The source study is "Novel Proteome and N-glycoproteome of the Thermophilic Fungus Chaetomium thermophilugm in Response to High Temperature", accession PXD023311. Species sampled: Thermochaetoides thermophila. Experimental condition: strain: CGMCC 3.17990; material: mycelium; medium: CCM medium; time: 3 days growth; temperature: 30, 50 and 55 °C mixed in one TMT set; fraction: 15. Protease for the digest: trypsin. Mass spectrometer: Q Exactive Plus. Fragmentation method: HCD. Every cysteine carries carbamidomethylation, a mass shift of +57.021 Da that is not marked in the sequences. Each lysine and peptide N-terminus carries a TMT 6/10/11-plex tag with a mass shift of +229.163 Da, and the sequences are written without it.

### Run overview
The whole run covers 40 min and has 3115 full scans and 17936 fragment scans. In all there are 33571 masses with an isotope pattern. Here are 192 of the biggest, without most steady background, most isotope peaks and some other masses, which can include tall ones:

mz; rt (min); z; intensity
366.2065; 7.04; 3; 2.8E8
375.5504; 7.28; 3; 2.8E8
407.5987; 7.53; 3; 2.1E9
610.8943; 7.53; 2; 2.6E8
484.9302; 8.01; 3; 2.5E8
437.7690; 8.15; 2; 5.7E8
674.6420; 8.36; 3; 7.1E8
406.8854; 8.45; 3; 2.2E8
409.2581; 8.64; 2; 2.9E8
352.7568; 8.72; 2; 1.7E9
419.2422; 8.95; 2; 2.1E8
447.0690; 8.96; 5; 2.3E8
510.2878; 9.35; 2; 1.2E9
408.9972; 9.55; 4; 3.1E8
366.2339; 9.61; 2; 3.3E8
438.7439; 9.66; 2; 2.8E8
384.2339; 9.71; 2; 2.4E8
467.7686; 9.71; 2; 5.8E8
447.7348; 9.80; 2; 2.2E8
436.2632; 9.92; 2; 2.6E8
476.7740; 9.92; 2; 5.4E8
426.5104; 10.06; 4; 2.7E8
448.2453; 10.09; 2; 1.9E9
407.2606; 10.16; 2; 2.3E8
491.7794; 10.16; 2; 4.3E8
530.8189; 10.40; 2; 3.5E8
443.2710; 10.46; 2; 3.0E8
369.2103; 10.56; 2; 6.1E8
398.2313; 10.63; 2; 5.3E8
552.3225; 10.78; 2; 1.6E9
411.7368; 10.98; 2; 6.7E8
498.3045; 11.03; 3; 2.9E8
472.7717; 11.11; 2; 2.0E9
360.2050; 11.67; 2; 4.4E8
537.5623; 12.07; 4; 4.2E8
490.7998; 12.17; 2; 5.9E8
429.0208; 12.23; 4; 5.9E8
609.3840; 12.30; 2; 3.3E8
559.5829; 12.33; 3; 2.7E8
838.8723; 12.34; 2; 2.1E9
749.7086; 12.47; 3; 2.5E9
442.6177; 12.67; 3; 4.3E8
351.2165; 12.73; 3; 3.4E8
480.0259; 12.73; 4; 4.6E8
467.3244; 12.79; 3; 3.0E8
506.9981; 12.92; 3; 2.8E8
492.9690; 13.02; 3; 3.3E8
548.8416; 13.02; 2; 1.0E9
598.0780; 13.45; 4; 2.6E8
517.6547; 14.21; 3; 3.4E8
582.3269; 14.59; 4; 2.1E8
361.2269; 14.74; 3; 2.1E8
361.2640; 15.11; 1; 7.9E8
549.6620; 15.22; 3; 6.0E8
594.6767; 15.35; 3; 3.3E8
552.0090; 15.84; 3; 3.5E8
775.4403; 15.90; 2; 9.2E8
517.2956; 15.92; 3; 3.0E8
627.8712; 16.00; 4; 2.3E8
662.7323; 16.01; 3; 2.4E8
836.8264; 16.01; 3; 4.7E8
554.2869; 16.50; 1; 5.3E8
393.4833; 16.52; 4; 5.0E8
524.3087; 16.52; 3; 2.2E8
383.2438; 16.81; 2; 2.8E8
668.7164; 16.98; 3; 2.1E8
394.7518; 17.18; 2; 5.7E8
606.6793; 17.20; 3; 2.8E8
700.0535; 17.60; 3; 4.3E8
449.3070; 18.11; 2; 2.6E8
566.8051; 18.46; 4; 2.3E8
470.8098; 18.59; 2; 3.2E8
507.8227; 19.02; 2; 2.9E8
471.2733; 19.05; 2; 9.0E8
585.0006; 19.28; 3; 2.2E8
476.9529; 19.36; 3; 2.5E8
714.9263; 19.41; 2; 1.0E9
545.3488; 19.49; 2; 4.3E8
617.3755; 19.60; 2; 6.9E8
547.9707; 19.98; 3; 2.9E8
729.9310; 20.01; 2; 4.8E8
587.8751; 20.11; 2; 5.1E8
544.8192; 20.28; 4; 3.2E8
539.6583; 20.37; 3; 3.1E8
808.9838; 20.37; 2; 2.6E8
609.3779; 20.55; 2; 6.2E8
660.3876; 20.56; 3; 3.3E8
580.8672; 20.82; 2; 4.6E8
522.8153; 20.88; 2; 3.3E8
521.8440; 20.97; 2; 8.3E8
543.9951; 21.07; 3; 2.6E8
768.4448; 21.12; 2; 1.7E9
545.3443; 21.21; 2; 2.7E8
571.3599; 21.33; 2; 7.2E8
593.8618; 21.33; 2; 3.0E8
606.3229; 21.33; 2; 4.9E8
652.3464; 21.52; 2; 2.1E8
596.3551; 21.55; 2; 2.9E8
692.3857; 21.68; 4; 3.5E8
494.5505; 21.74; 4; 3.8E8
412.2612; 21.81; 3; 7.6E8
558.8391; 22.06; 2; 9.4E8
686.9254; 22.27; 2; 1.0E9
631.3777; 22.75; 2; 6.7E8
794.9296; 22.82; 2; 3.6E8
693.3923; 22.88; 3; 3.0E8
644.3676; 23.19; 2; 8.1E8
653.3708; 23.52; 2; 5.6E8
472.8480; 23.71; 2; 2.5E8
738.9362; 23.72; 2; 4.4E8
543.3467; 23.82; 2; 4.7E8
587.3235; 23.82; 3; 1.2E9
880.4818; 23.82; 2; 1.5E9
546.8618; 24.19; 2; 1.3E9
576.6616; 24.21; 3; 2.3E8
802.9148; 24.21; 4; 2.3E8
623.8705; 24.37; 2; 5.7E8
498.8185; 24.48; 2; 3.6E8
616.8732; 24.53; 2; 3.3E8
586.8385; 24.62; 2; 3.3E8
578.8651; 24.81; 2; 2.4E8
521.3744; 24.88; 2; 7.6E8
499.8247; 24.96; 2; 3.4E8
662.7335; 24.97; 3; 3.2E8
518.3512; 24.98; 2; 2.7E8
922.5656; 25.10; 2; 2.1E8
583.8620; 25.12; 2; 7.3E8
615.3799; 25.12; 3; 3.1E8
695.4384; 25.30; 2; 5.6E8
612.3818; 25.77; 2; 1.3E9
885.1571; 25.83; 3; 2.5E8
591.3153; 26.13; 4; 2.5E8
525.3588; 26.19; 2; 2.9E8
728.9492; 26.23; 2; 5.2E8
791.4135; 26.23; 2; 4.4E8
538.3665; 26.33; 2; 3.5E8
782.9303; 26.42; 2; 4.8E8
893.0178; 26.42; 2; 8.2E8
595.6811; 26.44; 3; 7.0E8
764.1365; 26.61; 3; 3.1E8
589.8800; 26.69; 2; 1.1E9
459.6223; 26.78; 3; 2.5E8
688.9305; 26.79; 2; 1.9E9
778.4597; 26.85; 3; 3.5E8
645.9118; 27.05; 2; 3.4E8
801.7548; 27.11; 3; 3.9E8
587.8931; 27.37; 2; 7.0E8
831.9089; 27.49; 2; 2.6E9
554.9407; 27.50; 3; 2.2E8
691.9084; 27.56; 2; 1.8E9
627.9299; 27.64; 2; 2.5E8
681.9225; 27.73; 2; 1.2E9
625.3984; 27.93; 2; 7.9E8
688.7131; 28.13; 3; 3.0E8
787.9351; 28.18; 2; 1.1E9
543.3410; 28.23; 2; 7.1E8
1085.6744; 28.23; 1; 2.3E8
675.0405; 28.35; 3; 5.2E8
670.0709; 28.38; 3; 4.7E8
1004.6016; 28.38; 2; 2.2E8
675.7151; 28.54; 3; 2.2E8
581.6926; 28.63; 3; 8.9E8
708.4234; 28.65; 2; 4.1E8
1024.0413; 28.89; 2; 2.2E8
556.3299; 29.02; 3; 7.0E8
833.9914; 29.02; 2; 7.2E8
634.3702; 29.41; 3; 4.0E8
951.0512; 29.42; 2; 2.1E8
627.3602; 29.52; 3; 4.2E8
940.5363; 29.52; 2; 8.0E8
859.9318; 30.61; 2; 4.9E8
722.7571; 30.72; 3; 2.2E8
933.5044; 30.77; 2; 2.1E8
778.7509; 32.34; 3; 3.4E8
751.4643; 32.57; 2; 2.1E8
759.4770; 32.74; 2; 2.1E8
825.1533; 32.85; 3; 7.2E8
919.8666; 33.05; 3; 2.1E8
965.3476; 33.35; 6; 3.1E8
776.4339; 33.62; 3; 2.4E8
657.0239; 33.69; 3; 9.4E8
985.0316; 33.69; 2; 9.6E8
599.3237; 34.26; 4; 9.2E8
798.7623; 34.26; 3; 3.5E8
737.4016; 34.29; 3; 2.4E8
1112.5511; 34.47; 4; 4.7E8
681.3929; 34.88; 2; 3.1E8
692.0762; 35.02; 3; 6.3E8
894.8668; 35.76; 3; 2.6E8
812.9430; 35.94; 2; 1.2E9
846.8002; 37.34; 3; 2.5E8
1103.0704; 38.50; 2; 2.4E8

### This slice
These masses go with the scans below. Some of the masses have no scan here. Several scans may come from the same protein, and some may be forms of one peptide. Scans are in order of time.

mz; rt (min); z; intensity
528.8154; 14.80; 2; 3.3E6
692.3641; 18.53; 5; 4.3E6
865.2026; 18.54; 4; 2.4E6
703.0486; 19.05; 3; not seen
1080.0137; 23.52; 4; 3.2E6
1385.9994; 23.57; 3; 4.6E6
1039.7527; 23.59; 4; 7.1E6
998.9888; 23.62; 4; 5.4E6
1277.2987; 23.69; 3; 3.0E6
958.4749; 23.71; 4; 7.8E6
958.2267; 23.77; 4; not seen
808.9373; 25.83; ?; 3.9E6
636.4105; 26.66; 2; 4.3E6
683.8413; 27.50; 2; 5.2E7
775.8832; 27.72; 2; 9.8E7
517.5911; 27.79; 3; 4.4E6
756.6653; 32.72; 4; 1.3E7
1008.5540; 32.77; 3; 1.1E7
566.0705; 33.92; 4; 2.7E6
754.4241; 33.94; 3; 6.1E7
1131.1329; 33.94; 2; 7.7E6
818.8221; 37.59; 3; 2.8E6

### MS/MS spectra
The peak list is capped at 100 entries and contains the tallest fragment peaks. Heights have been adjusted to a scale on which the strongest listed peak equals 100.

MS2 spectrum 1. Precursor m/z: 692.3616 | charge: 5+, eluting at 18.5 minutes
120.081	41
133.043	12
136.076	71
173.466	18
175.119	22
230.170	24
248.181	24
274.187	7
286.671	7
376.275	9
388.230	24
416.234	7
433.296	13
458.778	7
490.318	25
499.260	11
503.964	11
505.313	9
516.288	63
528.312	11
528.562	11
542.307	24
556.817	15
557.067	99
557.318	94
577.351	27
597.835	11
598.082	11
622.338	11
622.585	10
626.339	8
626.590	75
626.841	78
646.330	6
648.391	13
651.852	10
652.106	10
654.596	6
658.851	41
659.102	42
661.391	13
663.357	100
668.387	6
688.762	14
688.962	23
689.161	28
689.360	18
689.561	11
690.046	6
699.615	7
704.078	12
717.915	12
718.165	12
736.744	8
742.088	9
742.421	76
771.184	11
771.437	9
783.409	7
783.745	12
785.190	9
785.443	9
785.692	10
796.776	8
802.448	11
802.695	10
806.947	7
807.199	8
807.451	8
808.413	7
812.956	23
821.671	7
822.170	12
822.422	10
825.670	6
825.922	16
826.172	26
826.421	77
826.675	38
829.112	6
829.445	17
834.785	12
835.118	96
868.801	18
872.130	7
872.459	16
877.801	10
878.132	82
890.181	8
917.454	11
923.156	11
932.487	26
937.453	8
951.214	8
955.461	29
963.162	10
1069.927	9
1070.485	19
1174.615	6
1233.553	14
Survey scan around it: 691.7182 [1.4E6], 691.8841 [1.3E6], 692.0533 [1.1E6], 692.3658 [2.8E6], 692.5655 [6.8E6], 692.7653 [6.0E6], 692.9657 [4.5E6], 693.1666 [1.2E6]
Identified fragments:
ion	m/z
y1 +R	175.119
y2 +V	274.187
y3 +N	388.230
y4 +Q	516.288
y5 +F	663.357
y6 +Y	826.421
y7 +E	955.461
y8 +D	1070.485
y9 +Y	1233.553
y12++ +KQD	917.454
b2 +AD	416.234
b3++ +R	286.671
b10+++	503.964
b11++ +D	812.956
b11+++	542.307
b12+++ +K	661.391
b13+++ +Q	704.078
b14+++ +D	742.421
b15+++ +Y	796.776
b16+++ +D	835.118
b17+++ +E	878.132
b18+++ +Y	932.487
y4-NH3	499.260
y5-NH3	646.330
y7-H2O	937.453
b5-NH3++	505.313
prec-H2O^5	688.762
prec-NH3^5	688.962
F immonium	120.081
Y immonium	136.076
intact tag	230.170
prec-NH3^5 isotope	689.161
prec-NH3^5 2nd isotope	689.360
prec-NH3^5 3rd isotope	689.561
Peptide matches:
1. ADRPKPVSAEDKQDYDEYFQNVR (confidence 0.99)

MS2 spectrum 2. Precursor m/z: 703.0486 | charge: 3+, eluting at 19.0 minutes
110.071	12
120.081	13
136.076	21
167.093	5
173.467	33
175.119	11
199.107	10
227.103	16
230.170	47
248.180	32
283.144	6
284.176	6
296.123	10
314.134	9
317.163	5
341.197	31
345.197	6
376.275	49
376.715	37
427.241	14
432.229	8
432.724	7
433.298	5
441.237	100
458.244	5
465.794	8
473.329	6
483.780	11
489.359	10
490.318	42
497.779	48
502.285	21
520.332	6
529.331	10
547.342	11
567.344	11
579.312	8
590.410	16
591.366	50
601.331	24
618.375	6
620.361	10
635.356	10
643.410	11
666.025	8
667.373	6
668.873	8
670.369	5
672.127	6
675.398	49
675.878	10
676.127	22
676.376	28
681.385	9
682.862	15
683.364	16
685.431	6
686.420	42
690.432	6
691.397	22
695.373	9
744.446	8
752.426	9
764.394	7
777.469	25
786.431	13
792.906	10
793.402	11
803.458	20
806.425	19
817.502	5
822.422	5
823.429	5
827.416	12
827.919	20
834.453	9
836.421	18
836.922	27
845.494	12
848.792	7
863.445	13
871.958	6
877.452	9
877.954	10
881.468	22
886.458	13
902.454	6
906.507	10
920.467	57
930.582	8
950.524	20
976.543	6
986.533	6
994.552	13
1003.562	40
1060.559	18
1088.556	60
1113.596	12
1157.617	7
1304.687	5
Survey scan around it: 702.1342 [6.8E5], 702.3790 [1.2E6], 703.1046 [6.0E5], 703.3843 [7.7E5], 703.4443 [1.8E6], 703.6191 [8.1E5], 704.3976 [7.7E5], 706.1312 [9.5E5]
Identified fragments:
ion	m/z
y1 +K	376.275
y2 +N	490.318
y3 +Q	618.375
y4 +G	675.398
y5 +Q	803.458
y6 +F	950.524
y7 +Y	1113.596
b3 +LSH	567.344
b3++	284.176
b4 +N	681.385
b4++	341.197
b5 +A	752.426
b5++	376.715
b6 +E	881.468
b6++	441.237
b7 +I	994.552
b7++	497.779
b8 +Y	1157.617
b8++	579.312
b9 +F	1304.687
y5-NH3	786.431
b6-H2O++	432.229
b6-NH3++	432.724
b7-H2O	976.543
H immonium	110.071
F immonium	120.081
Y immonium	136.076
intact tag	230.170
Peptide matches:
1. LSHNAEIYFQGQNK (confidence 0.99)

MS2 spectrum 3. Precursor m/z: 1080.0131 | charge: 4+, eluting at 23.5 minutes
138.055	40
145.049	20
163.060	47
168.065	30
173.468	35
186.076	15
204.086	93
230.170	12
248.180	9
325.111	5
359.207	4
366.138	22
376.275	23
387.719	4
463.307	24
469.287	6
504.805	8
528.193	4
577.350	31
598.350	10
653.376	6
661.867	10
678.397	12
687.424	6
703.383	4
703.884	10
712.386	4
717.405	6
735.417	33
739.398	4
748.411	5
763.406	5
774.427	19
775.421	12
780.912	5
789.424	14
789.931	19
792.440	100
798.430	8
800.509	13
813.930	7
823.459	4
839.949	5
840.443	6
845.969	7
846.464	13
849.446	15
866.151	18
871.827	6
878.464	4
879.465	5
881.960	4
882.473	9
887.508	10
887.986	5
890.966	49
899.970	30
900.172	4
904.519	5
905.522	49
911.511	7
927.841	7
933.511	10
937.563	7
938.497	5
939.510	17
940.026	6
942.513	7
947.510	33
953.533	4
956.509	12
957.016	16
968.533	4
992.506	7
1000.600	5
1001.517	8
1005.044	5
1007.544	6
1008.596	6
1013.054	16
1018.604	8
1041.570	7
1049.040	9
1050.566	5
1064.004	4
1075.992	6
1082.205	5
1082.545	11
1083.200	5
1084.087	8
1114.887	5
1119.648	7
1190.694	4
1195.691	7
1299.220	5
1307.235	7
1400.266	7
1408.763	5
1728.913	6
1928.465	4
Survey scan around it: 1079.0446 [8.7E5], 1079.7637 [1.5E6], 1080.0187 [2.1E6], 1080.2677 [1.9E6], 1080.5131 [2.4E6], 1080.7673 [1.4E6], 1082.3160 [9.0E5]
Identified fragments:
ion	m/z
y1 +K	376.275
y2 +S	463.307
y3 +N	577.350
y4 +T	678.397
y5 +G	735.417
y6 +G	792.440
y7 +L	905.522
y8 +I	1018.604
y9 +T	1119.648
y10 +A	1190.694
b5	687.424
b6 +I	800.509
b7 +H	937.563
b7++	469.287
b8 +A	1008.596
b8++	504.805
b11++ +ANE	661.867
b12++ +T	712.386
b14++ +AT	798.430
b16++ +IL	911.511
b17++ +G	940.026
b18++ +G	968.533
y5-H2O	717.405
y5-H2O++	359.207
y6-H2O	774.427
y6-NH3	775.421
y6-H2O++	387.719
y7-H2O	887.508
y8-H2O	1000.600
y20-NH3++	1084.087
b12-H2O++	703.383
b13-NH3++	739.398
b14-H2O++	789.424
b15-H2O++	845.969
b15-NH3++	846.464
ox HexNAc fragment	138.055
ox HexNAc-2H2O	168.065
ox HexNAc-H2O	186.076
ox HexNAc	204.086
ox HexHexNAc	366.138
ox Hex2HexNAc	528.193
Y0+++	871.827
Y1+++	939.510
Y0++	1307.235
Y1++	1408.763
intact tag	230.170
b12-H2O++ isotope	703.884
b14-H2O++ isotope	789.931
Peptide matches:
1. LSGVTIHAAN[+1702.5813]ETATILGGTNSK isolated at M+1 (confidence 0.90)

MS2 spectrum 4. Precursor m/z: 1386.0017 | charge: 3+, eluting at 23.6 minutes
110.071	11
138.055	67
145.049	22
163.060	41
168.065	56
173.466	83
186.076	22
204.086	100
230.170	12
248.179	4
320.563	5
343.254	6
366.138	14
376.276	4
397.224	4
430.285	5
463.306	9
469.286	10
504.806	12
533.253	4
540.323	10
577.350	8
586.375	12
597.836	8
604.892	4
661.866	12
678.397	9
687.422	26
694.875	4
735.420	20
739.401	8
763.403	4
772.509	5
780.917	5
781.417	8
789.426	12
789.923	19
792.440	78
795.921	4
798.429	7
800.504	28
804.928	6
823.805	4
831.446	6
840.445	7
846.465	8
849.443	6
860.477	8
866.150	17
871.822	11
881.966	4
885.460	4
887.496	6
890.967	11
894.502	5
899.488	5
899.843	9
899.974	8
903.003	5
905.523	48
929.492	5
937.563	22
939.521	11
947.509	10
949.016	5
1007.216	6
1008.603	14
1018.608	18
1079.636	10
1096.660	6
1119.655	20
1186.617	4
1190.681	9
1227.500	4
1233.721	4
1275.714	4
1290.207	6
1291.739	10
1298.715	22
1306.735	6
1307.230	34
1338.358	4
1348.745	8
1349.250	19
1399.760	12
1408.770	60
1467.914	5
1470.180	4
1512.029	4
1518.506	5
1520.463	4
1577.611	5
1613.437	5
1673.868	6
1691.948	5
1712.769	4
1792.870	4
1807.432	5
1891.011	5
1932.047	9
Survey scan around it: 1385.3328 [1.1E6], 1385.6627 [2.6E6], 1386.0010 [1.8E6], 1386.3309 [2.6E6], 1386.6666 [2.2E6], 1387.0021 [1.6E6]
Identified fragments:
ion	m/z
y1 +K	376.276
y2 +S	463.306
y3 +N	577.350
y4 +T	678.397
y5 +G	735.420
y6 +G	792.440
y7 +L	905.523
y8 +I	1018.608
y9 +T	1119.655
y10 +A	1190.681
y11 +T	1291.739
b1 +L	343.254
b2 +S	430.285
b4 +GV	586.375
b5 +T	687.422
b6 +I	800.504
b7 +H	937.563
b7++	469.286
b8 +A	1008.603
b8++	504.806
b9 +A	1079.636
b9++	540.323
b11++ +NE	661.866
b14++ +TAT	798.429
b13-NH3++	739.401
b14-H2O++	789.426
b14-NH3++	789.923
b15-NH3++	846.465
b16-NH3++	903.003
a6	772.509
ox HexNAc fragment	138.055
ox HexNAc-2H2O	168.065
ox HexNAc-H2O	186.076
ox HexNAc	204.086
ox HexHexNAc	366.138
Y0+++	871.822
Y1+++	939.521
Y2+++	1007.216
Y0++	1307.230
Y1++	1408.770
H immonium	110.071
intact tag	230.170
Peptide matches:
1. LSGVTIHAAN[+1540.5285]ETATILGGTNSK isolated at M+2 (confidence 0.90)

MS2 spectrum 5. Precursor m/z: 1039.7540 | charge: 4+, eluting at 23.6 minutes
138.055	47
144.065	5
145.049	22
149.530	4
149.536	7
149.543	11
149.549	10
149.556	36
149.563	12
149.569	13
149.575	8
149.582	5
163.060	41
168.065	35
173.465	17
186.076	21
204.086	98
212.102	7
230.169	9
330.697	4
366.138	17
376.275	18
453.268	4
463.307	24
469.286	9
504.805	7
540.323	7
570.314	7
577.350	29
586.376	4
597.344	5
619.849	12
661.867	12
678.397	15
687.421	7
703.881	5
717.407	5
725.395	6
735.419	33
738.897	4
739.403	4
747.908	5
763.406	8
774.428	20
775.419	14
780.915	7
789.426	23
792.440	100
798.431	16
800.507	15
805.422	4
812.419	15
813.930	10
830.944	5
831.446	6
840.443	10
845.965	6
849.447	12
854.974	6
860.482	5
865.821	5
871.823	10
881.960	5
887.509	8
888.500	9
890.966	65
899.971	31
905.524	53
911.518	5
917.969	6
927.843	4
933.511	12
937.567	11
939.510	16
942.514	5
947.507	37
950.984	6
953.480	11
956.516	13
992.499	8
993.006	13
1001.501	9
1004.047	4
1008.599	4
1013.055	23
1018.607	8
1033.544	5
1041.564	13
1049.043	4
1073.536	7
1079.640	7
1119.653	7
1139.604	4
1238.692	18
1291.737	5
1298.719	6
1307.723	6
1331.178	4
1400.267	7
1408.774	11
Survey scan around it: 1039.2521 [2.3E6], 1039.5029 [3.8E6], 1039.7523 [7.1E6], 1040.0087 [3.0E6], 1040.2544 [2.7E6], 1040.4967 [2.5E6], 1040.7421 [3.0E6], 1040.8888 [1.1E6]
Identified fragments:
ion	m/z
y1 +K	376.275
y2 +S	463.307
y3 +N	577.350
y4 +T	678.397
y5 +G	735.419
y6 +G	792.440
y7 +L	905.524
y7++	453.268
y8 +I	1018.607
y9 +T	1119.653
y11 +TA	1291.737
b4	586.376
b5 +T	687.421
b6 +I	800.507
b7 +H	937.567
b7++	469.286
b8 +A	1008.599
b8++	504.805
b9 +A	1079.640
b9++	540.323
b10++ +N	597.344
b11++ +E	661.867
b13++ +TA	747.908
b14++ +T	798.431
b15++ +I	854.974
b16++ +L	911.518
y4-H2O++	330.697
y5-H2O	717.407
y6-H2O	774.428
y6-NH3	775.419
y7-H2O	887.509
y7-NH3	888.500
b12-NH3++	703.881
b13-H2O++	738.897
b14-H2O++	789.426
b15-H2O++	845.965
ox HexNAc fragment	138.055
ox HexNAc fragment	144.065
ox HexNAc-2H2O	168.065
ox HexNAc-H2O	186.076
ox HexNAc	204.086
ox HexHexNAc	366.138
Y0+++	871.823
Y1+++	939.510
Y1++	1408.774
intact tag	230.169
b13-H2O++ isotope	739.403
Peptide matches:
1. LSGVTIHAAN[+1540.5285]ETATILGGTNSK isolated at M+2 (confidence 0.90)

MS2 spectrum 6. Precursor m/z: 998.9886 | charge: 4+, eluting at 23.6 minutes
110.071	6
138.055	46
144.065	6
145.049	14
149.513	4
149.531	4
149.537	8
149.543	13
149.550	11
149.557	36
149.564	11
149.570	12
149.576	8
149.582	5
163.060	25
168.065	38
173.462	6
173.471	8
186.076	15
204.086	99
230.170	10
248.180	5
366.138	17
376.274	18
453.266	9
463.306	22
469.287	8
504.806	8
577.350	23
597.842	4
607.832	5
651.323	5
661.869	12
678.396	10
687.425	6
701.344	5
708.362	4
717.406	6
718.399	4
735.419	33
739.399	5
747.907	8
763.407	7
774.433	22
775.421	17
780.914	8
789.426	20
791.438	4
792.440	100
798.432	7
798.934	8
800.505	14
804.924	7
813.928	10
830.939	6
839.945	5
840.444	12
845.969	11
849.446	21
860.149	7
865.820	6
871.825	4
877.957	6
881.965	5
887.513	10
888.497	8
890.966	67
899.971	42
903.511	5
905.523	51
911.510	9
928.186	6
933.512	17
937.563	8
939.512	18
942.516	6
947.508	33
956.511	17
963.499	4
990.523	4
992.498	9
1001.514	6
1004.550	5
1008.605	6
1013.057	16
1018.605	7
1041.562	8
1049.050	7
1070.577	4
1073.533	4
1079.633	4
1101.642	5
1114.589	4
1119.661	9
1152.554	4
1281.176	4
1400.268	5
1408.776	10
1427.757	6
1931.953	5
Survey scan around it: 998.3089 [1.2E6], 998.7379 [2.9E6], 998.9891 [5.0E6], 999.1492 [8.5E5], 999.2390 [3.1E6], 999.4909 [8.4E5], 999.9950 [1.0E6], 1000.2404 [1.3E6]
Identified fragments:
ion	m/z
y1 +K	376.274
y2 +S	463.306
y3 +N	577.350
y4 +T	678.396
y5 +G	735.419
y6 +G	792.440
y7 +L	905.523
y7++	453.266
y8 +I	1018.605
y9 +T	1119.661
b5	687.425
b6 +I	800.505
b7 +H	937.563
b7++	469.287
b8 +A	1008.605
b8++	504.806
b9 +A	1079.633
b11++ +NE	661.869
b13++ +TA	747.907
b14++ +T	798.432
b16++ +IL	911.510
y5-H2O	717.406
y5-NH3	718.399
y6-H2O	774.433
y6-NH3	775.421
y7-H2O	887.513
y7-NH3	888.497
y9-H2O	1101.642
b13-NH3++	739.399
b14-H2O++	789.426
b15-H2O++	845.969
ox HexNAc fragment	138.055
ox HexNAc fragment	144.065
ox HexNAc-2H2O	168.065
ox HexNAc-H2O	186.076
ox HexNAc	204.086
ox HexHexNAc	366.138
Y0+++	871.825
Y1+++	939.512
Y1++	1408.776
H immonium	110.071
intact tag	230.170
b14++ isotope	798.934
Peptide matches:
1. LSGVTIHAAN[+1378.4757]ETATILGGTNSK isolated at M+1 (confidence 0.90)

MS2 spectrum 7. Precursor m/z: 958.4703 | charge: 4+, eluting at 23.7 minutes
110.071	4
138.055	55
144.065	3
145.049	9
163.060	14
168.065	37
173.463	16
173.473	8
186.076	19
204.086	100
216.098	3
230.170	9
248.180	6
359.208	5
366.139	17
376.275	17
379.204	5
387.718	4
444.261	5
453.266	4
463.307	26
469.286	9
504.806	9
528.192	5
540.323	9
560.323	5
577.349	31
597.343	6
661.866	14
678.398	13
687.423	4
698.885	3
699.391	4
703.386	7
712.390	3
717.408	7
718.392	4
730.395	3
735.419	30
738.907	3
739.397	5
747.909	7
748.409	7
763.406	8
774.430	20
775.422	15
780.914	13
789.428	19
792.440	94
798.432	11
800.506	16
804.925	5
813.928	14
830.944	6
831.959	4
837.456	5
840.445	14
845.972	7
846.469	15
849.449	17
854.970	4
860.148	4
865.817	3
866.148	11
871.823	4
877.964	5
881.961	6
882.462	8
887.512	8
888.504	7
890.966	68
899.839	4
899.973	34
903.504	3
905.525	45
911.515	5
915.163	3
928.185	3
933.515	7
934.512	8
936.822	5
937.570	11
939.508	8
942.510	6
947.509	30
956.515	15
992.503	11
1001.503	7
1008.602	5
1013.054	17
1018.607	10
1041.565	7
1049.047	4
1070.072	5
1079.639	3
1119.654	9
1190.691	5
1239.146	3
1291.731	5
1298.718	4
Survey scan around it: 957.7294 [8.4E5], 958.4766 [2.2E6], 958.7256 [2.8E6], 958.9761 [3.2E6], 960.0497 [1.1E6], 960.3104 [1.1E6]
Identified fragments:
ion	m/z
y1 +K	376.275
y2 +S	463.307
y3 +N	577.349
y4 +T	678.398
y5 +G	735.419
y6 +G	792.440
y7 +L	905.525
y7++	453.266
y8 +I	1018.607
y9 +T	1119.654
y10 +A	1190.691
y11 +T	1291.731
b5	687.423
b6 +I	800.506
b7 +H	937.570
b7++	469.286
b8 +A	1008.602
b8++	504.806
b9 +A	1079.639
b9++	540.323
b10++ +N	597.343
b11++ +E	661.866
b12++ +T	712.390
b13++ +A	747.909
b14++ +T	798.432
b15++ +I	854.970
b16++ +L	911.515
y5-H2O	717.408
y5-NH3	718.392
y5-H2O++	359.208
y6-H2O	774.430
y6-H2O++	387.718
y7-H2O	887.512
y7-NH3	888.504
y7-H2O++	444.261
b12-H2O++	703.386
b13-H2O++	738.907
b13-NH3++	739.397
b14-H2O++	789.428
b15-H2O++	845.972
b15-NH3++	846.469
ox HexNAc fragment	138.055
ox HexNAc fragment	144.065
ox HexNAc-2H2O	168.065
ox HexNAc-H2O	186.076
ox HexNAc	204.086
ox HexHexNAc	366.139
ox Hex2HexNAc	528.192
Y0+++	871.823
Y1+++	939.508
int. TN	216.098
H immonium	110.071
intact tag	230.170
b13++ isotope	748.409
Peptide matches:
1. LSGVTIHAANETATILGGTNSK carrying about 1216 Da of N-glycan of unsettled composition, taking the precursor as the M+1 isotope peak (confidence 0.90)

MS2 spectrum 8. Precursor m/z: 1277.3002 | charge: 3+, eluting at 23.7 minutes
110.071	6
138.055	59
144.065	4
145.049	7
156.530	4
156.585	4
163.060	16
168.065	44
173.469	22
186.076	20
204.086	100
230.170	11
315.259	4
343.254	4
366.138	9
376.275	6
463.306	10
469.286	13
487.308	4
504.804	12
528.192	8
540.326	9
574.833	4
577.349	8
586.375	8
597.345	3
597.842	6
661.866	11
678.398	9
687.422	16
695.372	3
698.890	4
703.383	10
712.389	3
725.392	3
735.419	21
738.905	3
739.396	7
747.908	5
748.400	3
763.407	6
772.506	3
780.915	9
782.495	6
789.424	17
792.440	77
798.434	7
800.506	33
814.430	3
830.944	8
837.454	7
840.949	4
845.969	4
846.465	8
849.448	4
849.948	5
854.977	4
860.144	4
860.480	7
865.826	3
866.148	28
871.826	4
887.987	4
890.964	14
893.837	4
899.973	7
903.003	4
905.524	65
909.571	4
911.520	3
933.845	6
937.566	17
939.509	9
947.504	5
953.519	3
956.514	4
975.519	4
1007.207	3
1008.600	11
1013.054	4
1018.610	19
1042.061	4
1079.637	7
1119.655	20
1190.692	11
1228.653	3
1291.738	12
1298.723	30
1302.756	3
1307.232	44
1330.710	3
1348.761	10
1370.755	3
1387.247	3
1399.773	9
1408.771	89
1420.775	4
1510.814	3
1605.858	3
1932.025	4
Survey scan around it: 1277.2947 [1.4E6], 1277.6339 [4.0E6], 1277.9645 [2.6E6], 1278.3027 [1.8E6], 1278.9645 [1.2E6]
Identified fragments:
ion	m/z
y1 +K	376.275
y2 +S	463.306
y3 +N	577.349
y4 +T	678.398
y5 +G	735.419
y6 +G	792.440
y7 +L	905.524
y8 +I	1018.610
y9 +T	1119.655
y10 +A	1190.692
y11 +T	1291.738
y12 +E	1420.775
y14 +AN	1605.858
b1 +L	343.254
b3 +SG	487.308
b4 +V	586.375
b5 +T	687.422
b6 +I	800.506
b7 +H	937.566
b7++	469.286
b8 +A	1008.600
b8++	504.804
b9 +A	1079.637
b9++	540.326
b10++ +N	597.345
b11++ +E	661.866
b12++ +T	712.389
b13++ +A	747.908
b14++ +T	798.434
b15++ +I	854.977
b16++ +L	911.520
b6-H2O	782.495
b12-H2O++	703.383
b13-H2O++	738.905
b13-NH3++	739.396
b14-H2O++	789.424
b15-H2O++	845.969
b15-NH3++	846.465
b16-NH3++	903.003
a1	315.259
a7	909.571
ox HexNAc fragment	138.055
ox HexNAc fragment	144.065
ox HexNAc-2H2O	168.065
ox HexNAc-H2O	186.076
ox HexNAc	204.086
ox HexHexNAc	366.138
ox Hex2HexNAc	528.192
Y0+++	871.826
Y1+++	939.509
Y2+++	1007.207
Y0++	1307.232
Y1++	1408.771
H immonium	110.071
intact tag	230.170
Peptide matches:
1. LSGVTIHAAN[+1216.4229]ETATILGGTNSK (confidence 0.90)

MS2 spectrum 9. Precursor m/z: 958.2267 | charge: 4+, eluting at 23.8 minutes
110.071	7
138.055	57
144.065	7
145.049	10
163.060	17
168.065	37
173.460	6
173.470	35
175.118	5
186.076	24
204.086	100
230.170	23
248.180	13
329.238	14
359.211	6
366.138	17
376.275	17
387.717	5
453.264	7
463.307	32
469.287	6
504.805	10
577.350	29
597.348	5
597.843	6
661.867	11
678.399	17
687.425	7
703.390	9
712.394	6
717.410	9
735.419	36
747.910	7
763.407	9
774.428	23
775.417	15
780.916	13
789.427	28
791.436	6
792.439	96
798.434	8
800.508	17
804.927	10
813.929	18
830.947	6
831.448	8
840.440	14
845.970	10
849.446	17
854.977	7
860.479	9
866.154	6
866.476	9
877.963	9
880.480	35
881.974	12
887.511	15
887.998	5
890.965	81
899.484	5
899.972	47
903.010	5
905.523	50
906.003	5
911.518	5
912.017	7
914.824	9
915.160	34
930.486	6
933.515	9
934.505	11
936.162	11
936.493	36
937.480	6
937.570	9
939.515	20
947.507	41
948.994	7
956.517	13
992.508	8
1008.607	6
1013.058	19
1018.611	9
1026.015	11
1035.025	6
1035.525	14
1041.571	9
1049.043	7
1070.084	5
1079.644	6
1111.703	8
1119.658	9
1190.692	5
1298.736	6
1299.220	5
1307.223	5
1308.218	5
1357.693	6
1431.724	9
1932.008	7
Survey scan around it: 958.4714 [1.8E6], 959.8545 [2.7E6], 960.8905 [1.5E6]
Identified fragments:
ion	m/z
y1 +K	376.275
y2 +S	463.307
y3 +N	577.350
y4 +T	678.399
y5 +G	735.419
y6 +G	792.439
y7 +L	905.523
y7++	453.264
y8 +I	1018.611
y9 +T	1119.658
y10 +A	1190.692
b5	687.425
b6 +I	800.508
b7 +H	937.570
b7++	469.287
b8 +A	1008.607
b8++	504.805
b9 +A	1079.644
b10++ +N	597.348
b11++ +E	661.867
b12++ +T	712.394
b13++ +A	747.910
b14++ +T	798.434
b15++ +I	854.977
b16++ +L	911.518
y5-H2O	717.410
y5-H2O++	359.211
y6-H2O	774.428
y6-NH3	775.417
y6-H2O++	387.717
y7-H2O	887.511
b12-H2O++	703.390
b14-H2O++	789.427
b15-H2O++	845.970
b16-NH3++	903.010
ox HexNAc fragment	138.055
ox HexNAc fragment	144.065
ox HexNAc-2H2O	168.065
ox HexNAc-H2O	186.076
ox HexNAc	204.086
ox HexHexNAc	366.138
Y1+++	939.515
Y0++	1307.223
H immonium	110.071
intact tag	230.170
b16++ isotope	912.017
Peptide matches:
1. LSGVTIHAAN[+1216.4229]ETATILGGTNSK (confidence 0.90)

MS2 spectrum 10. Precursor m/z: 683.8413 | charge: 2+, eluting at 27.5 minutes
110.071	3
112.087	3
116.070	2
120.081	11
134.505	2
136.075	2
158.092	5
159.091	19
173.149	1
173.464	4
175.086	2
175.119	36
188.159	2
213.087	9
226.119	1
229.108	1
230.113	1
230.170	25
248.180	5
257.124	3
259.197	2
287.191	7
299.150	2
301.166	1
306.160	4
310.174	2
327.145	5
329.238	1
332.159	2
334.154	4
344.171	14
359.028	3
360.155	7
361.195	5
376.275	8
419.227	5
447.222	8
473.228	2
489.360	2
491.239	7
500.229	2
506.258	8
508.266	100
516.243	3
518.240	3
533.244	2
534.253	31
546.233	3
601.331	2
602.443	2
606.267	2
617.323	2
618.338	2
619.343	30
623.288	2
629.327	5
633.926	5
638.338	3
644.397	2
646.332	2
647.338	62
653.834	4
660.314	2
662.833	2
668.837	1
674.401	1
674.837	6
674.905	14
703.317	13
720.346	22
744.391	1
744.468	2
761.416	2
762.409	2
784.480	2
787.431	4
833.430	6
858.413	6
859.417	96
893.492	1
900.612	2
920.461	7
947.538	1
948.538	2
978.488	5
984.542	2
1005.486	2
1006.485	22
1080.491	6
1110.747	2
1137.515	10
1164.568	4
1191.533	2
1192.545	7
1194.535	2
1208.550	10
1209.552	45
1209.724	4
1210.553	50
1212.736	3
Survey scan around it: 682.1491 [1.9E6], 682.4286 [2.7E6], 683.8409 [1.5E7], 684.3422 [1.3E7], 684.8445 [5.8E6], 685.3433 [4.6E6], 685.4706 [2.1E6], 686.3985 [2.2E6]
Identified fragments:
ion	m/z
y1 +R	175.119
y2 +W	361.195
y3 +F	508.266
y4 +D	623.288
y5 +P	720.346
y6 +I	833.430
y7 +S	920.461
y8 +C	1080.491
b1 +G	287.191
b2 +C	447.222
b3 +S	534.253
b4 +I	647.338
b5 +P	744.391
b6 +D	859.417
b7 +F	1006.485
y1-NH3	158.092
y2-NH3	344.171
y3-NH3	491.239
y4-NH3	606.267
y5-NH3	703.317
b3-H2O	516.243
b4-H2O	629.327
a1	259.197
a2	419.227
a3	506.258
a4	619.343
a7	978.488
prec-H2O++	674.837
int. PD	213.087
int. FW-CO	306.160
int. FW	334.154
int. PDF	360.155
int. PDFW	546.233
R-NH3 immonium	112.087
F immonium	120.081
W immonium	159.091
intact tag	230.170
Peptide matches:
1. GCSIPDFWR (confidence 0.99)

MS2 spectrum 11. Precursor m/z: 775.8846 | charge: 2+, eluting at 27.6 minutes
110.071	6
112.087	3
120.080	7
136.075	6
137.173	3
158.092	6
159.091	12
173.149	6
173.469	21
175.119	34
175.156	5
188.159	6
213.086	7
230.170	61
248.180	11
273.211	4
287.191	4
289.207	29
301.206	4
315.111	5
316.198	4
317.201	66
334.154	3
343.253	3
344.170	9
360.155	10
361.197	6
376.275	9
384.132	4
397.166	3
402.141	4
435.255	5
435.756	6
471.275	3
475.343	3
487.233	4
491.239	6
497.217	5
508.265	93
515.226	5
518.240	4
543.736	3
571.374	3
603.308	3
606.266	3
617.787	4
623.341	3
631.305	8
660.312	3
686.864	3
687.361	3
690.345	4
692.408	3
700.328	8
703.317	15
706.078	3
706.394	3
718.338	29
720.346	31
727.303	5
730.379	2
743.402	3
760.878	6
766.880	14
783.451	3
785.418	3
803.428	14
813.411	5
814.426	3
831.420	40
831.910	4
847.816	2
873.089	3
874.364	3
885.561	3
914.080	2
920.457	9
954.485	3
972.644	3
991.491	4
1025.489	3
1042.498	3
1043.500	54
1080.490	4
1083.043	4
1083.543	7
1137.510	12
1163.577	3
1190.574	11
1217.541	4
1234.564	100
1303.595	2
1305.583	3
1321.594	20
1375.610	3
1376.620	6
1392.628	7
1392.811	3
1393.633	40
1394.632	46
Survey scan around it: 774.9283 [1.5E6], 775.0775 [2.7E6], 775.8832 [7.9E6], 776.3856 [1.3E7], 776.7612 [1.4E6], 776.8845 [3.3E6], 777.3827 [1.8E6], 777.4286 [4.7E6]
Compared with scan 10, the neutral mass is about 184.09 Da heavier. Recurring here: scan 10's y1, y2, y3, y5, y7 and y8. Shifted by that mass: scan 10's b1 to 471.275 (b3 here), b2 to 631.305 (b4 here), b3 to 718.338 (b5 here), b4 to 831.420 (b6 here), b6 to 1043.500 (b8 here).
Identified fragments:
ion	m/z
y1 +R	175.119
y2 +W	361.197
y3 +F	508.265
y5 +PD	720.346
y7 +SI	920.457
y8 +C	1080.490
y9 +G	1137.510
y10 +P	1234.564
y10++	617.787
b1 +S	317.201
b3 +PG	471.275
b4 +C	631.305
b5 +S	718.338
b6 +I	831.420
b8 +PD	1043.500
b9 +F	1190.574
y1-NH3	158.092
y2-NH3	344.170
y3-NH3	491.239
y4-NH3	606.266
y5-NH3	703.317
y10-NH3	1217.541
b5-H2O	700.328
b6-H2O	813.411
b8-H2O	1025.489
a1	289.207
a4	603.308
a5	690.345
a6	803.428
prec-H2O++	766.880
int. PD	213.086
int. PGC	315.111
int. FW	334.154
int. PDF	360.155
int. PGCS	402.141
int. PGCSI	515.226
R-NH3 immonium	112.087
F immonium	120.080
W immonium	159.091
intact tag	230.170
Peptide matches:
1. SPGCSIPDFWR (confidence 0.99)

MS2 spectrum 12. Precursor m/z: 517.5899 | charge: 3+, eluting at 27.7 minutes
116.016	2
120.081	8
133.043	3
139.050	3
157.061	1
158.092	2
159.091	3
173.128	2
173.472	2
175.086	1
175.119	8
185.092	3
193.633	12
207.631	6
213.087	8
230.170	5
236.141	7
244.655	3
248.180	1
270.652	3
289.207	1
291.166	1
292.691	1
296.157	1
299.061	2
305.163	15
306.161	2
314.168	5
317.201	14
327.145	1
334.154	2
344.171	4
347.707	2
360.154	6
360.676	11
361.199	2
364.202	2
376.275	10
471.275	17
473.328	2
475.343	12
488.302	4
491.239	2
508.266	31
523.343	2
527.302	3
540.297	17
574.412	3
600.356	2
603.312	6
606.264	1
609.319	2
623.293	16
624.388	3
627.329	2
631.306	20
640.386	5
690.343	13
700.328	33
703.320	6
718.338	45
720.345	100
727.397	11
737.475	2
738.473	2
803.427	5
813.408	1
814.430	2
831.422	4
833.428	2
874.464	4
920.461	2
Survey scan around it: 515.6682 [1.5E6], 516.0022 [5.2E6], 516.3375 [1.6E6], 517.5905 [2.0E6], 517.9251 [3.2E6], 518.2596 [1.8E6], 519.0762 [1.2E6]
The same neutral mass as scan 11, in a different charge state and at about the same time. The peaks in common include scan 11's b4, b5, b6, y1, y2, y3, y5 and y7.
Identified fragments:
ion	m/z
y1 +R	175.119
y2 +W	361.199
y3 +F	508.266
y4 +D	623.293
y5 +P	720.345
y5++	360.676
y6 +I	833.428
y7 +S	920.461
b1 +S	317.201
b3 +PG	471.275
b4 +C	631.306
b5 +S	718.338
b6 +I	831.422
y1-NH3	158.092
y2-NH3	344.171
y3-NH3	491.239
y4-NH3	606.264
y5-NH3	703.320
b5-H2O	700.328
b6-H2O	813.408
a1	289.207
a4	603.312
a5	690.343
a6	803.427
int. PD-CO	185.092
int. PD	213.087
int. FW-CO	306.161
int. FW	334.154
int. PDF	360.154
F immonium	120.081
C(cam) immonium	133.043
W immonium	159.091
intact tag	230.170
Peptide matches:
1. SPGCSIPDFWR (confidence 0.99)

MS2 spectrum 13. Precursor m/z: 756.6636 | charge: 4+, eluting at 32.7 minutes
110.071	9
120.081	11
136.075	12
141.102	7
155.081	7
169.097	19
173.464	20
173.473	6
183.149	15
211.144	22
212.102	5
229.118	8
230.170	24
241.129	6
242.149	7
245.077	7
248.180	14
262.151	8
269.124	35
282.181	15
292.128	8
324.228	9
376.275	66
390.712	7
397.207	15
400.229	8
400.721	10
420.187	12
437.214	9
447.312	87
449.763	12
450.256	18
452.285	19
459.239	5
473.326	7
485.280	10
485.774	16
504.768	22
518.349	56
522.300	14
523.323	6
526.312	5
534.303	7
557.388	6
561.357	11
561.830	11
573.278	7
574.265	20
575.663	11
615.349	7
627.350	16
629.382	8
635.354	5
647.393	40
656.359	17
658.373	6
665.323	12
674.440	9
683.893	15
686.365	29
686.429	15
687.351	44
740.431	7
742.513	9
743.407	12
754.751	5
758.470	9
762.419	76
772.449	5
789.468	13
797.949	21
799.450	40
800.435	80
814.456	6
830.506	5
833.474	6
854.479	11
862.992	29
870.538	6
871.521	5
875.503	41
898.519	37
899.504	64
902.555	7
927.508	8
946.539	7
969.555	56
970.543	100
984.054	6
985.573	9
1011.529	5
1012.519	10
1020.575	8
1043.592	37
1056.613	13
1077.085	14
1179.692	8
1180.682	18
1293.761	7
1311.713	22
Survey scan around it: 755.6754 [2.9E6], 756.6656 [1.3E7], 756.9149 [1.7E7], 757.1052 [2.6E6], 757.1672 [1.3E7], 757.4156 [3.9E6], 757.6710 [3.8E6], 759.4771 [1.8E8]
Identified fragments:
ion	m/z
y1 +K	376.275
y2 +A	447.312
y3 +A	518.349
y4 +E	647.393
y5 +D	762.419
y6 +L	875.503
y7 +A	946.539
y8 +P	1043.592
y8++	522.300
y11 +PGN	1311.713
y11++	656.359
b2 +ND	459.239
b3 +N[+0.9840]	574.265
b4 +L	687.351
b5 +L	800.435
b6 +V	899.504
b7 +A	970.543
b9 +PL	1180.682
b10 +I	1293.761
y4-H2O	629.382
int. AP-CO	141.102
int. PG	155.081
int. AP	169.097
int. PL-CO	183.149
int. PL	211.144
int. NP	212.102
int. N[+0.9840]L	229.118
int. IQ	242.149
int. DE	245.077
int. PGN	269.124
int. APL	282.181
int. QY	292.128
int. PLI	324.228
int. PALD	397.207
int. QYQ	420.187
int. PGNPA	437.214
int. PLIQ	452.285
int. PLIQY	615.349
int. PLIQYQ	743.407
Y immonium	136.075
intact tag	230.170
Peptide matches:
1. NDN[+0.9840]LLVAPLIQYQPGNPALDEAAK (confidence 0.90)
2. N[+0.9840]DNLLVAPLIQYQPGNPALDEAAK (confidence 0.05)
The site of the modification is ambiguous.

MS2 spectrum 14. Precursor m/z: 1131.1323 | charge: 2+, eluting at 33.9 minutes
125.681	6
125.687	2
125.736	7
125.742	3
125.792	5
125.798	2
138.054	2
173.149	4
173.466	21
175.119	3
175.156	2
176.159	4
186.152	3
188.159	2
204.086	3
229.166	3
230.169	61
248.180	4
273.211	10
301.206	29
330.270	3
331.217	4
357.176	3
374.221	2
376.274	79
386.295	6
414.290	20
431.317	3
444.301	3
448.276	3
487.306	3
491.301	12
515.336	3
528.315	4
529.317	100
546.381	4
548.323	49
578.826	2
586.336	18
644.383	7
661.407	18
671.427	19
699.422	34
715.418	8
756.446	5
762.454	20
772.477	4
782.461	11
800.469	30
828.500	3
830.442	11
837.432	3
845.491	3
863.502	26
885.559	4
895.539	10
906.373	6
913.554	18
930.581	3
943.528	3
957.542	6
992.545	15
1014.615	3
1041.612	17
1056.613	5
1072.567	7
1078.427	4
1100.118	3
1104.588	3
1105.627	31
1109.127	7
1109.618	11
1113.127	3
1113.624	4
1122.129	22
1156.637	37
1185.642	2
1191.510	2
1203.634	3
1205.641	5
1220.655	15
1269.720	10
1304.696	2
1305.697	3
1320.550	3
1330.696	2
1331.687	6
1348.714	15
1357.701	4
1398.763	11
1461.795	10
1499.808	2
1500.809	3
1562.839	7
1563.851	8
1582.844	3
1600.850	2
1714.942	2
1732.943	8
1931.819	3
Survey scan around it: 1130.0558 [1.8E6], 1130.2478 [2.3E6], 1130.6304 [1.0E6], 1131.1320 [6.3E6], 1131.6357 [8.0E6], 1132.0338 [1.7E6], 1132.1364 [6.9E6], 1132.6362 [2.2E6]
Identified fragments:
ion	m/z
y1 +K	376.274
y2 +D	491.301
y3 +G	548.323
y4 +I	661.407
y5 +T	762.454
y6 +T	863.502
y7 +E	992.545
y8 +L	1105.627
y9 +D	1220.655
y10 +Q	1348.714
y11 +L	1461.795
y12 +T	1562.839
y14 +GL	1732.943
b1 +A	301.206
b2 +L	414.290
b3 +D	529.317
b4 +G	586.336
b5 +L	699.422
b6 +T	800.469
b7 +L	913.554
b8 +Q	1041.612
b9 +D	1156.637
b10 +L	1269.720
b11 +E	1398.763
b12 +T	1499.808
b13 +T	1600.850
y4-NH3	644.383
y6-H2O	845.491
y9-NH3	1203.634
y10-H2O	1330.696
y10-NH3	1331.687
y14-H2O	1714.942
b6-H2O	782.461
b7-H2O	895.539
b13-H2O	1582.844
a1	273.211
a2	386.295
a5	671.427
a6	772.477
a7	885.559
prec-H2O++	1122.129
int. LQD	357.176
intact tag	230.169
b12 isotope	1500.809
y12 isotope	1563.851
Peptide matches:
1. ALDGLTLQDLETTIGDK (confidence 0.99)

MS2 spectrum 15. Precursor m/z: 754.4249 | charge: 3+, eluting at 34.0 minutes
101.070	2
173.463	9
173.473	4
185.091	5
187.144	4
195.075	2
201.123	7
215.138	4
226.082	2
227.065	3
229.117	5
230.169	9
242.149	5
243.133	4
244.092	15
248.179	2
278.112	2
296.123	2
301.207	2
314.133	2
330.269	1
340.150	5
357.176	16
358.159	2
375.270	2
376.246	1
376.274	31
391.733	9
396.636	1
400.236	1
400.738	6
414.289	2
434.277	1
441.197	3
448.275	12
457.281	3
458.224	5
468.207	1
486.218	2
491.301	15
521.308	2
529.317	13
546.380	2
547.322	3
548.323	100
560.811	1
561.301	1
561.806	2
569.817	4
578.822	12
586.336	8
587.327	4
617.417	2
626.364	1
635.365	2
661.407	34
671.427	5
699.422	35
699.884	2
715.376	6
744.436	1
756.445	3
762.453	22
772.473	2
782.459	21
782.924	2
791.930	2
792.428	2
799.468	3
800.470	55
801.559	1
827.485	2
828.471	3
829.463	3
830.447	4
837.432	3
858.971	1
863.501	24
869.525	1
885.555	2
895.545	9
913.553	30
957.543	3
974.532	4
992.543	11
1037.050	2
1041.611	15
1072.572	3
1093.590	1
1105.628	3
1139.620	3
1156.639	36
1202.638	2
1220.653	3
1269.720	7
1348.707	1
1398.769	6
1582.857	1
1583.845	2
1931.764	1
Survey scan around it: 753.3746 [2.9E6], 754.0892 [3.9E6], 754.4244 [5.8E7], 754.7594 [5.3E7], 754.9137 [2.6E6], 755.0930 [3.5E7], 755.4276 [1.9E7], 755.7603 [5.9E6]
The same neutral mass as scan 14, at another charge and at about the same time. The peaks in common include that scan's y3, y4, y5, y6, y7, y8, y9 and y10.
Identified fragments:
ion	m/z
y1 +K	376.274
y2 +D	491.301
y3 +G	548.323
y4 +I	661.407
y5 +T	762.453
y6 +T	863.501
y7 +E	992.543
y8 +L	1105.628
y9 +D	1220.653
y10 +Q	1348.707
b1 +A	301.207
b2 +L	414.289
b3 +D	529.317
b4 +G	586.336
b5 +L	699.422
b6 +T	800.470
b7 +L	913.553
b8 +Q	1041.611
b9 +D	1156.639
b10 +L	1269.720
b11 +E	1398.769
y5-H2O	744.436
y7-H2O	974.532
y9-H2O	1202.638
y13-H2O++	829.463
b6-H2O	782.459
b7-H2O	895.545
b9-NH3	1139.620
b13-H2O	1582.857
b13-NH3	1583.845
a5	671.427
a6	772.473
a7	885.555
int. LT-CO	187.144
int. LD-CO	201.123
int. LT	215.138
int. LD	229.117
int. LQ	242.149
int. LE	243.133
int. QD	244.092
int. DLE-H2O	340.150
int. LQD	357.176
int. DLE	358.159
int. TLQD	458.224
int. QDLE	486.218
Q immonium	101.070
intact tag	230.169
Peptide matches:
1. ALDGLTLQDLETTIGDK (confidence 0.99)

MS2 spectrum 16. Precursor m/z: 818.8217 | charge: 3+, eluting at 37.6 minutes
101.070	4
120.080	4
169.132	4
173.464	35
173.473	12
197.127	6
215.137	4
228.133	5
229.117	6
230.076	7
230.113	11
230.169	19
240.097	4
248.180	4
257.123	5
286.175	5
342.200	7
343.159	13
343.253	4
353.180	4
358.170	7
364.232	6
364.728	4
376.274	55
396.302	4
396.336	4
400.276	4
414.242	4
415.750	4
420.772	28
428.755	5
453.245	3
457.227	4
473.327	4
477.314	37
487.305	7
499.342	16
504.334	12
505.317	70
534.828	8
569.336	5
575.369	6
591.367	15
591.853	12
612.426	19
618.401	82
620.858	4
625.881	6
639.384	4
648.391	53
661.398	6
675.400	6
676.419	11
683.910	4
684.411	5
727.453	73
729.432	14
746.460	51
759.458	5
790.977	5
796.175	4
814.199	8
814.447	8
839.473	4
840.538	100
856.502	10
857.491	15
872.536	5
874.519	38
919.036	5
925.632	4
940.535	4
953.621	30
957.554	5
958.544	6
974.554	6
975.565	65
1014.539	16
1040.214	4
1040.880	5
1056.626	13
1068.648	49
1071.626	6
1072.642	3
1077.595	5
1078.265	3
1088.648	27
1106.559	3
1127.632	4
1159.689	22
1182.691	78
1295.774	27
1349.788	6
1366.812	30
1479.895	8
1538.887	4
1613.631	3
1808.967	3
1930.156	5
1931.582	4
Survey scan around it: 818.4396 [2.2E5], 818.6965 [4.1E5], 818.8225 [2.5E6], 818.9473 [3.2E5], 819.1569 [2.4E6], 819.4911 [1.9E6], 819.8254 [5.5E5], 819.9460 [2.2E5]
Identified fragments:
ion	m/z
y1 +K	376.274
y2 +E	505.317
y3 +L	618.401
y4 +Q	746.460
y5 +Q	874.519
y6 +T	975.565
y7 +L	1088.648
y8 +A	1159.689
b1 +L	343.253
b2 +G	400.276
b3 +V	499.342
b4 +L	612.426
b5 +D	727.453
b6 +L	840.538
b7 +L	953.621
b8 +D	1068.648
b9 +N	1182.691
b10 +L	1295.774
b11 +A	1366.812
b12 +L	1479.895
y2-H2O	487.305
y4-NH3	729.432
y4-H2O++	364.728
y5-H2O	856.502
y5-NH3	857.491
y5-H2O++	428.755
y6-H2O	957.554
y6-NH3	958.544
y7-NH3	1071.626
b11-NH3	1349.788
a7	925.632
int. LT-H2O	197.127
int. LT	215.137
int. NL	228.133
int. LD	229.117
int. DN	230.076
int. TQ	230.113
int. QQ	257.123
int. ALT	286.175
int. LDL	342.200
int. LDN	343.159
int. TQQ	358.170
int. DLLD	457.227
Q immonium	101.070
intact tag	230.169
Peptide matches:
1. LGVLDLLDNLALTQQLEK (confidence 0.99)
Further peaks fit a co-eluting peptide: TFLPAADCLLEM[+15.9949]MILHLPSPVTAQK/4 at m/z 818.45, with y2 504.334, y3 575.369, b3 591.367, y4 676.419, b5 759.458, y6 872.536, y8 1056.626

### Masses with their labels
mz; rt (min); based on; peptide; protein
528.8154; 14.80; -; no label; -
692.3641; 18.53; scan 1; ADRPKPVSAEDKQDYDEYFQNVR; Phenylalanine--tRNA ligase alpha subunit (G0S6W7)
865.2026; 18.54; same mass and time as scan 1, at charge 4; ADRPKPVSAEDKQDYDEYFQNVR; Phenylalanine--tRNA ligase alpha subunit (G0S6W7)
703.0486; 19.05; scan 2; LSHNAEIYFQGQNK; Putative FAD binding protein (G0S9Q6)
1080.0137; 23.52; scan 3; LSGVTIHAAN[+1702.5813]ETATILGGTNSK isolated at M+1; Putative FAD binding protein (G0S9Q6)
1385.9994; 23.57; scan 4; LSGVTIHAAN[+1540.5285]ETATILGGTNSK isolated at M+2; Putative FAD binding protein (G0S9Q6)
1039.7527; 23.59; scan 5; LSGVTIHAAN[+1540.5285]ETATILGGTNSK isolated at M+2; Putative FAD binding protein (G0S9Q6)
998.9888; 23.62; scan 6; LSGVTIHAAN[+1378.4757]ETATILGGTNSK isolated at M+1; Putative FAD binding protein (G0S9Q6)
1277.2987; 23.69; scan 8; LSGVTIHAAN[+1216.4229]ETATILGGTNSK; Putative FAD binding protein (G0S9Q6)
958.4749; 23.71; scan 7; LSGVTIHAANETATILGGTNSK with an N-glycan of about 1216 Da, composition not settled, taking the precursor as the M+1 isotope peak; Putative FAD binding protein (G0S9Q6)
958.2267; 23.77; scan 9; LSGVTIHAAN[+1216.4229]ETATILGGTNSK; Putative FAD binding protein (G0S9Q6)
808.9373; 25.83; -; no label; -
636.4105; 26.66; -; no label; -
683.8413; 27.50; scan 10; GCSIPDFWR; Putative FAD binding protein (G0S9Q6)
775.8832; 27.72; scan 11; SPGCSIPDFWR; Putative FAD binding protein (G0S9Q6)
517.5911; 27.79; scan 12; SPGCSIPDFWR; Putative FAD binding protein (G0S9Q6)
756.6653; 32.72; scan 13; NDN[+0.9840]LLVAPLIQYQPGNPALDEAAK (site uncertain); Putative FAD binding protein (G0S9Q6)
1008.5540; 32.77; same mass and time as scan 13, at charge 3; NDN[+0.9840]LLVAPLIQYQPGNPALDEAAK (site uncertain); Putative FAD binding protein (G0S9Q6)
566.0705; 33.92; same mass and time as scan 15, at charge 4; ALDGLTLQDLETTIGDK; Phenylalanine--tRNA ligase alpha subunit (G0S6W7)
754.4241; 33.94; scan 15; ALDGLTLQDLETTIGDK; Phenylalanine--tRNA ligase alpha subunit (G0S6W7)
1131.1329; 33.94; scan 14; ALDGLTLQDLETTIGDK; Phenylalanine--tRNA ligase alpha subunit (G0S6W7)
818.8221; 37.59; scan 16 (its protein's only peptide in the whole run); LGVLDLLDNLALTQQLEK; Glycerophosphocholine acyltransferase 1 (G0SGH2) (rests on one peptide)

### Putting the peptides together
- Scans 1, 14 and 15: 2 peptides of Phenylalanine--tRNA ligase alpha subunit (CTHT_0027130, G0S6W7, Chaetomium thermophilum). These scans cover residues 89-105 and 265-287 of its 492 residues.
- Scans 2, 3, 4, 5, 6, 7, 8, 9, 10, 11, 12 and 13: 5 peptides of Putative FAD binding protein (CTHT_0046740, G0S9Q6, Chaetomium thermophilum). These scans cover residues 43-53, 58-71, 140-161 and 425-448 of its 514 residues.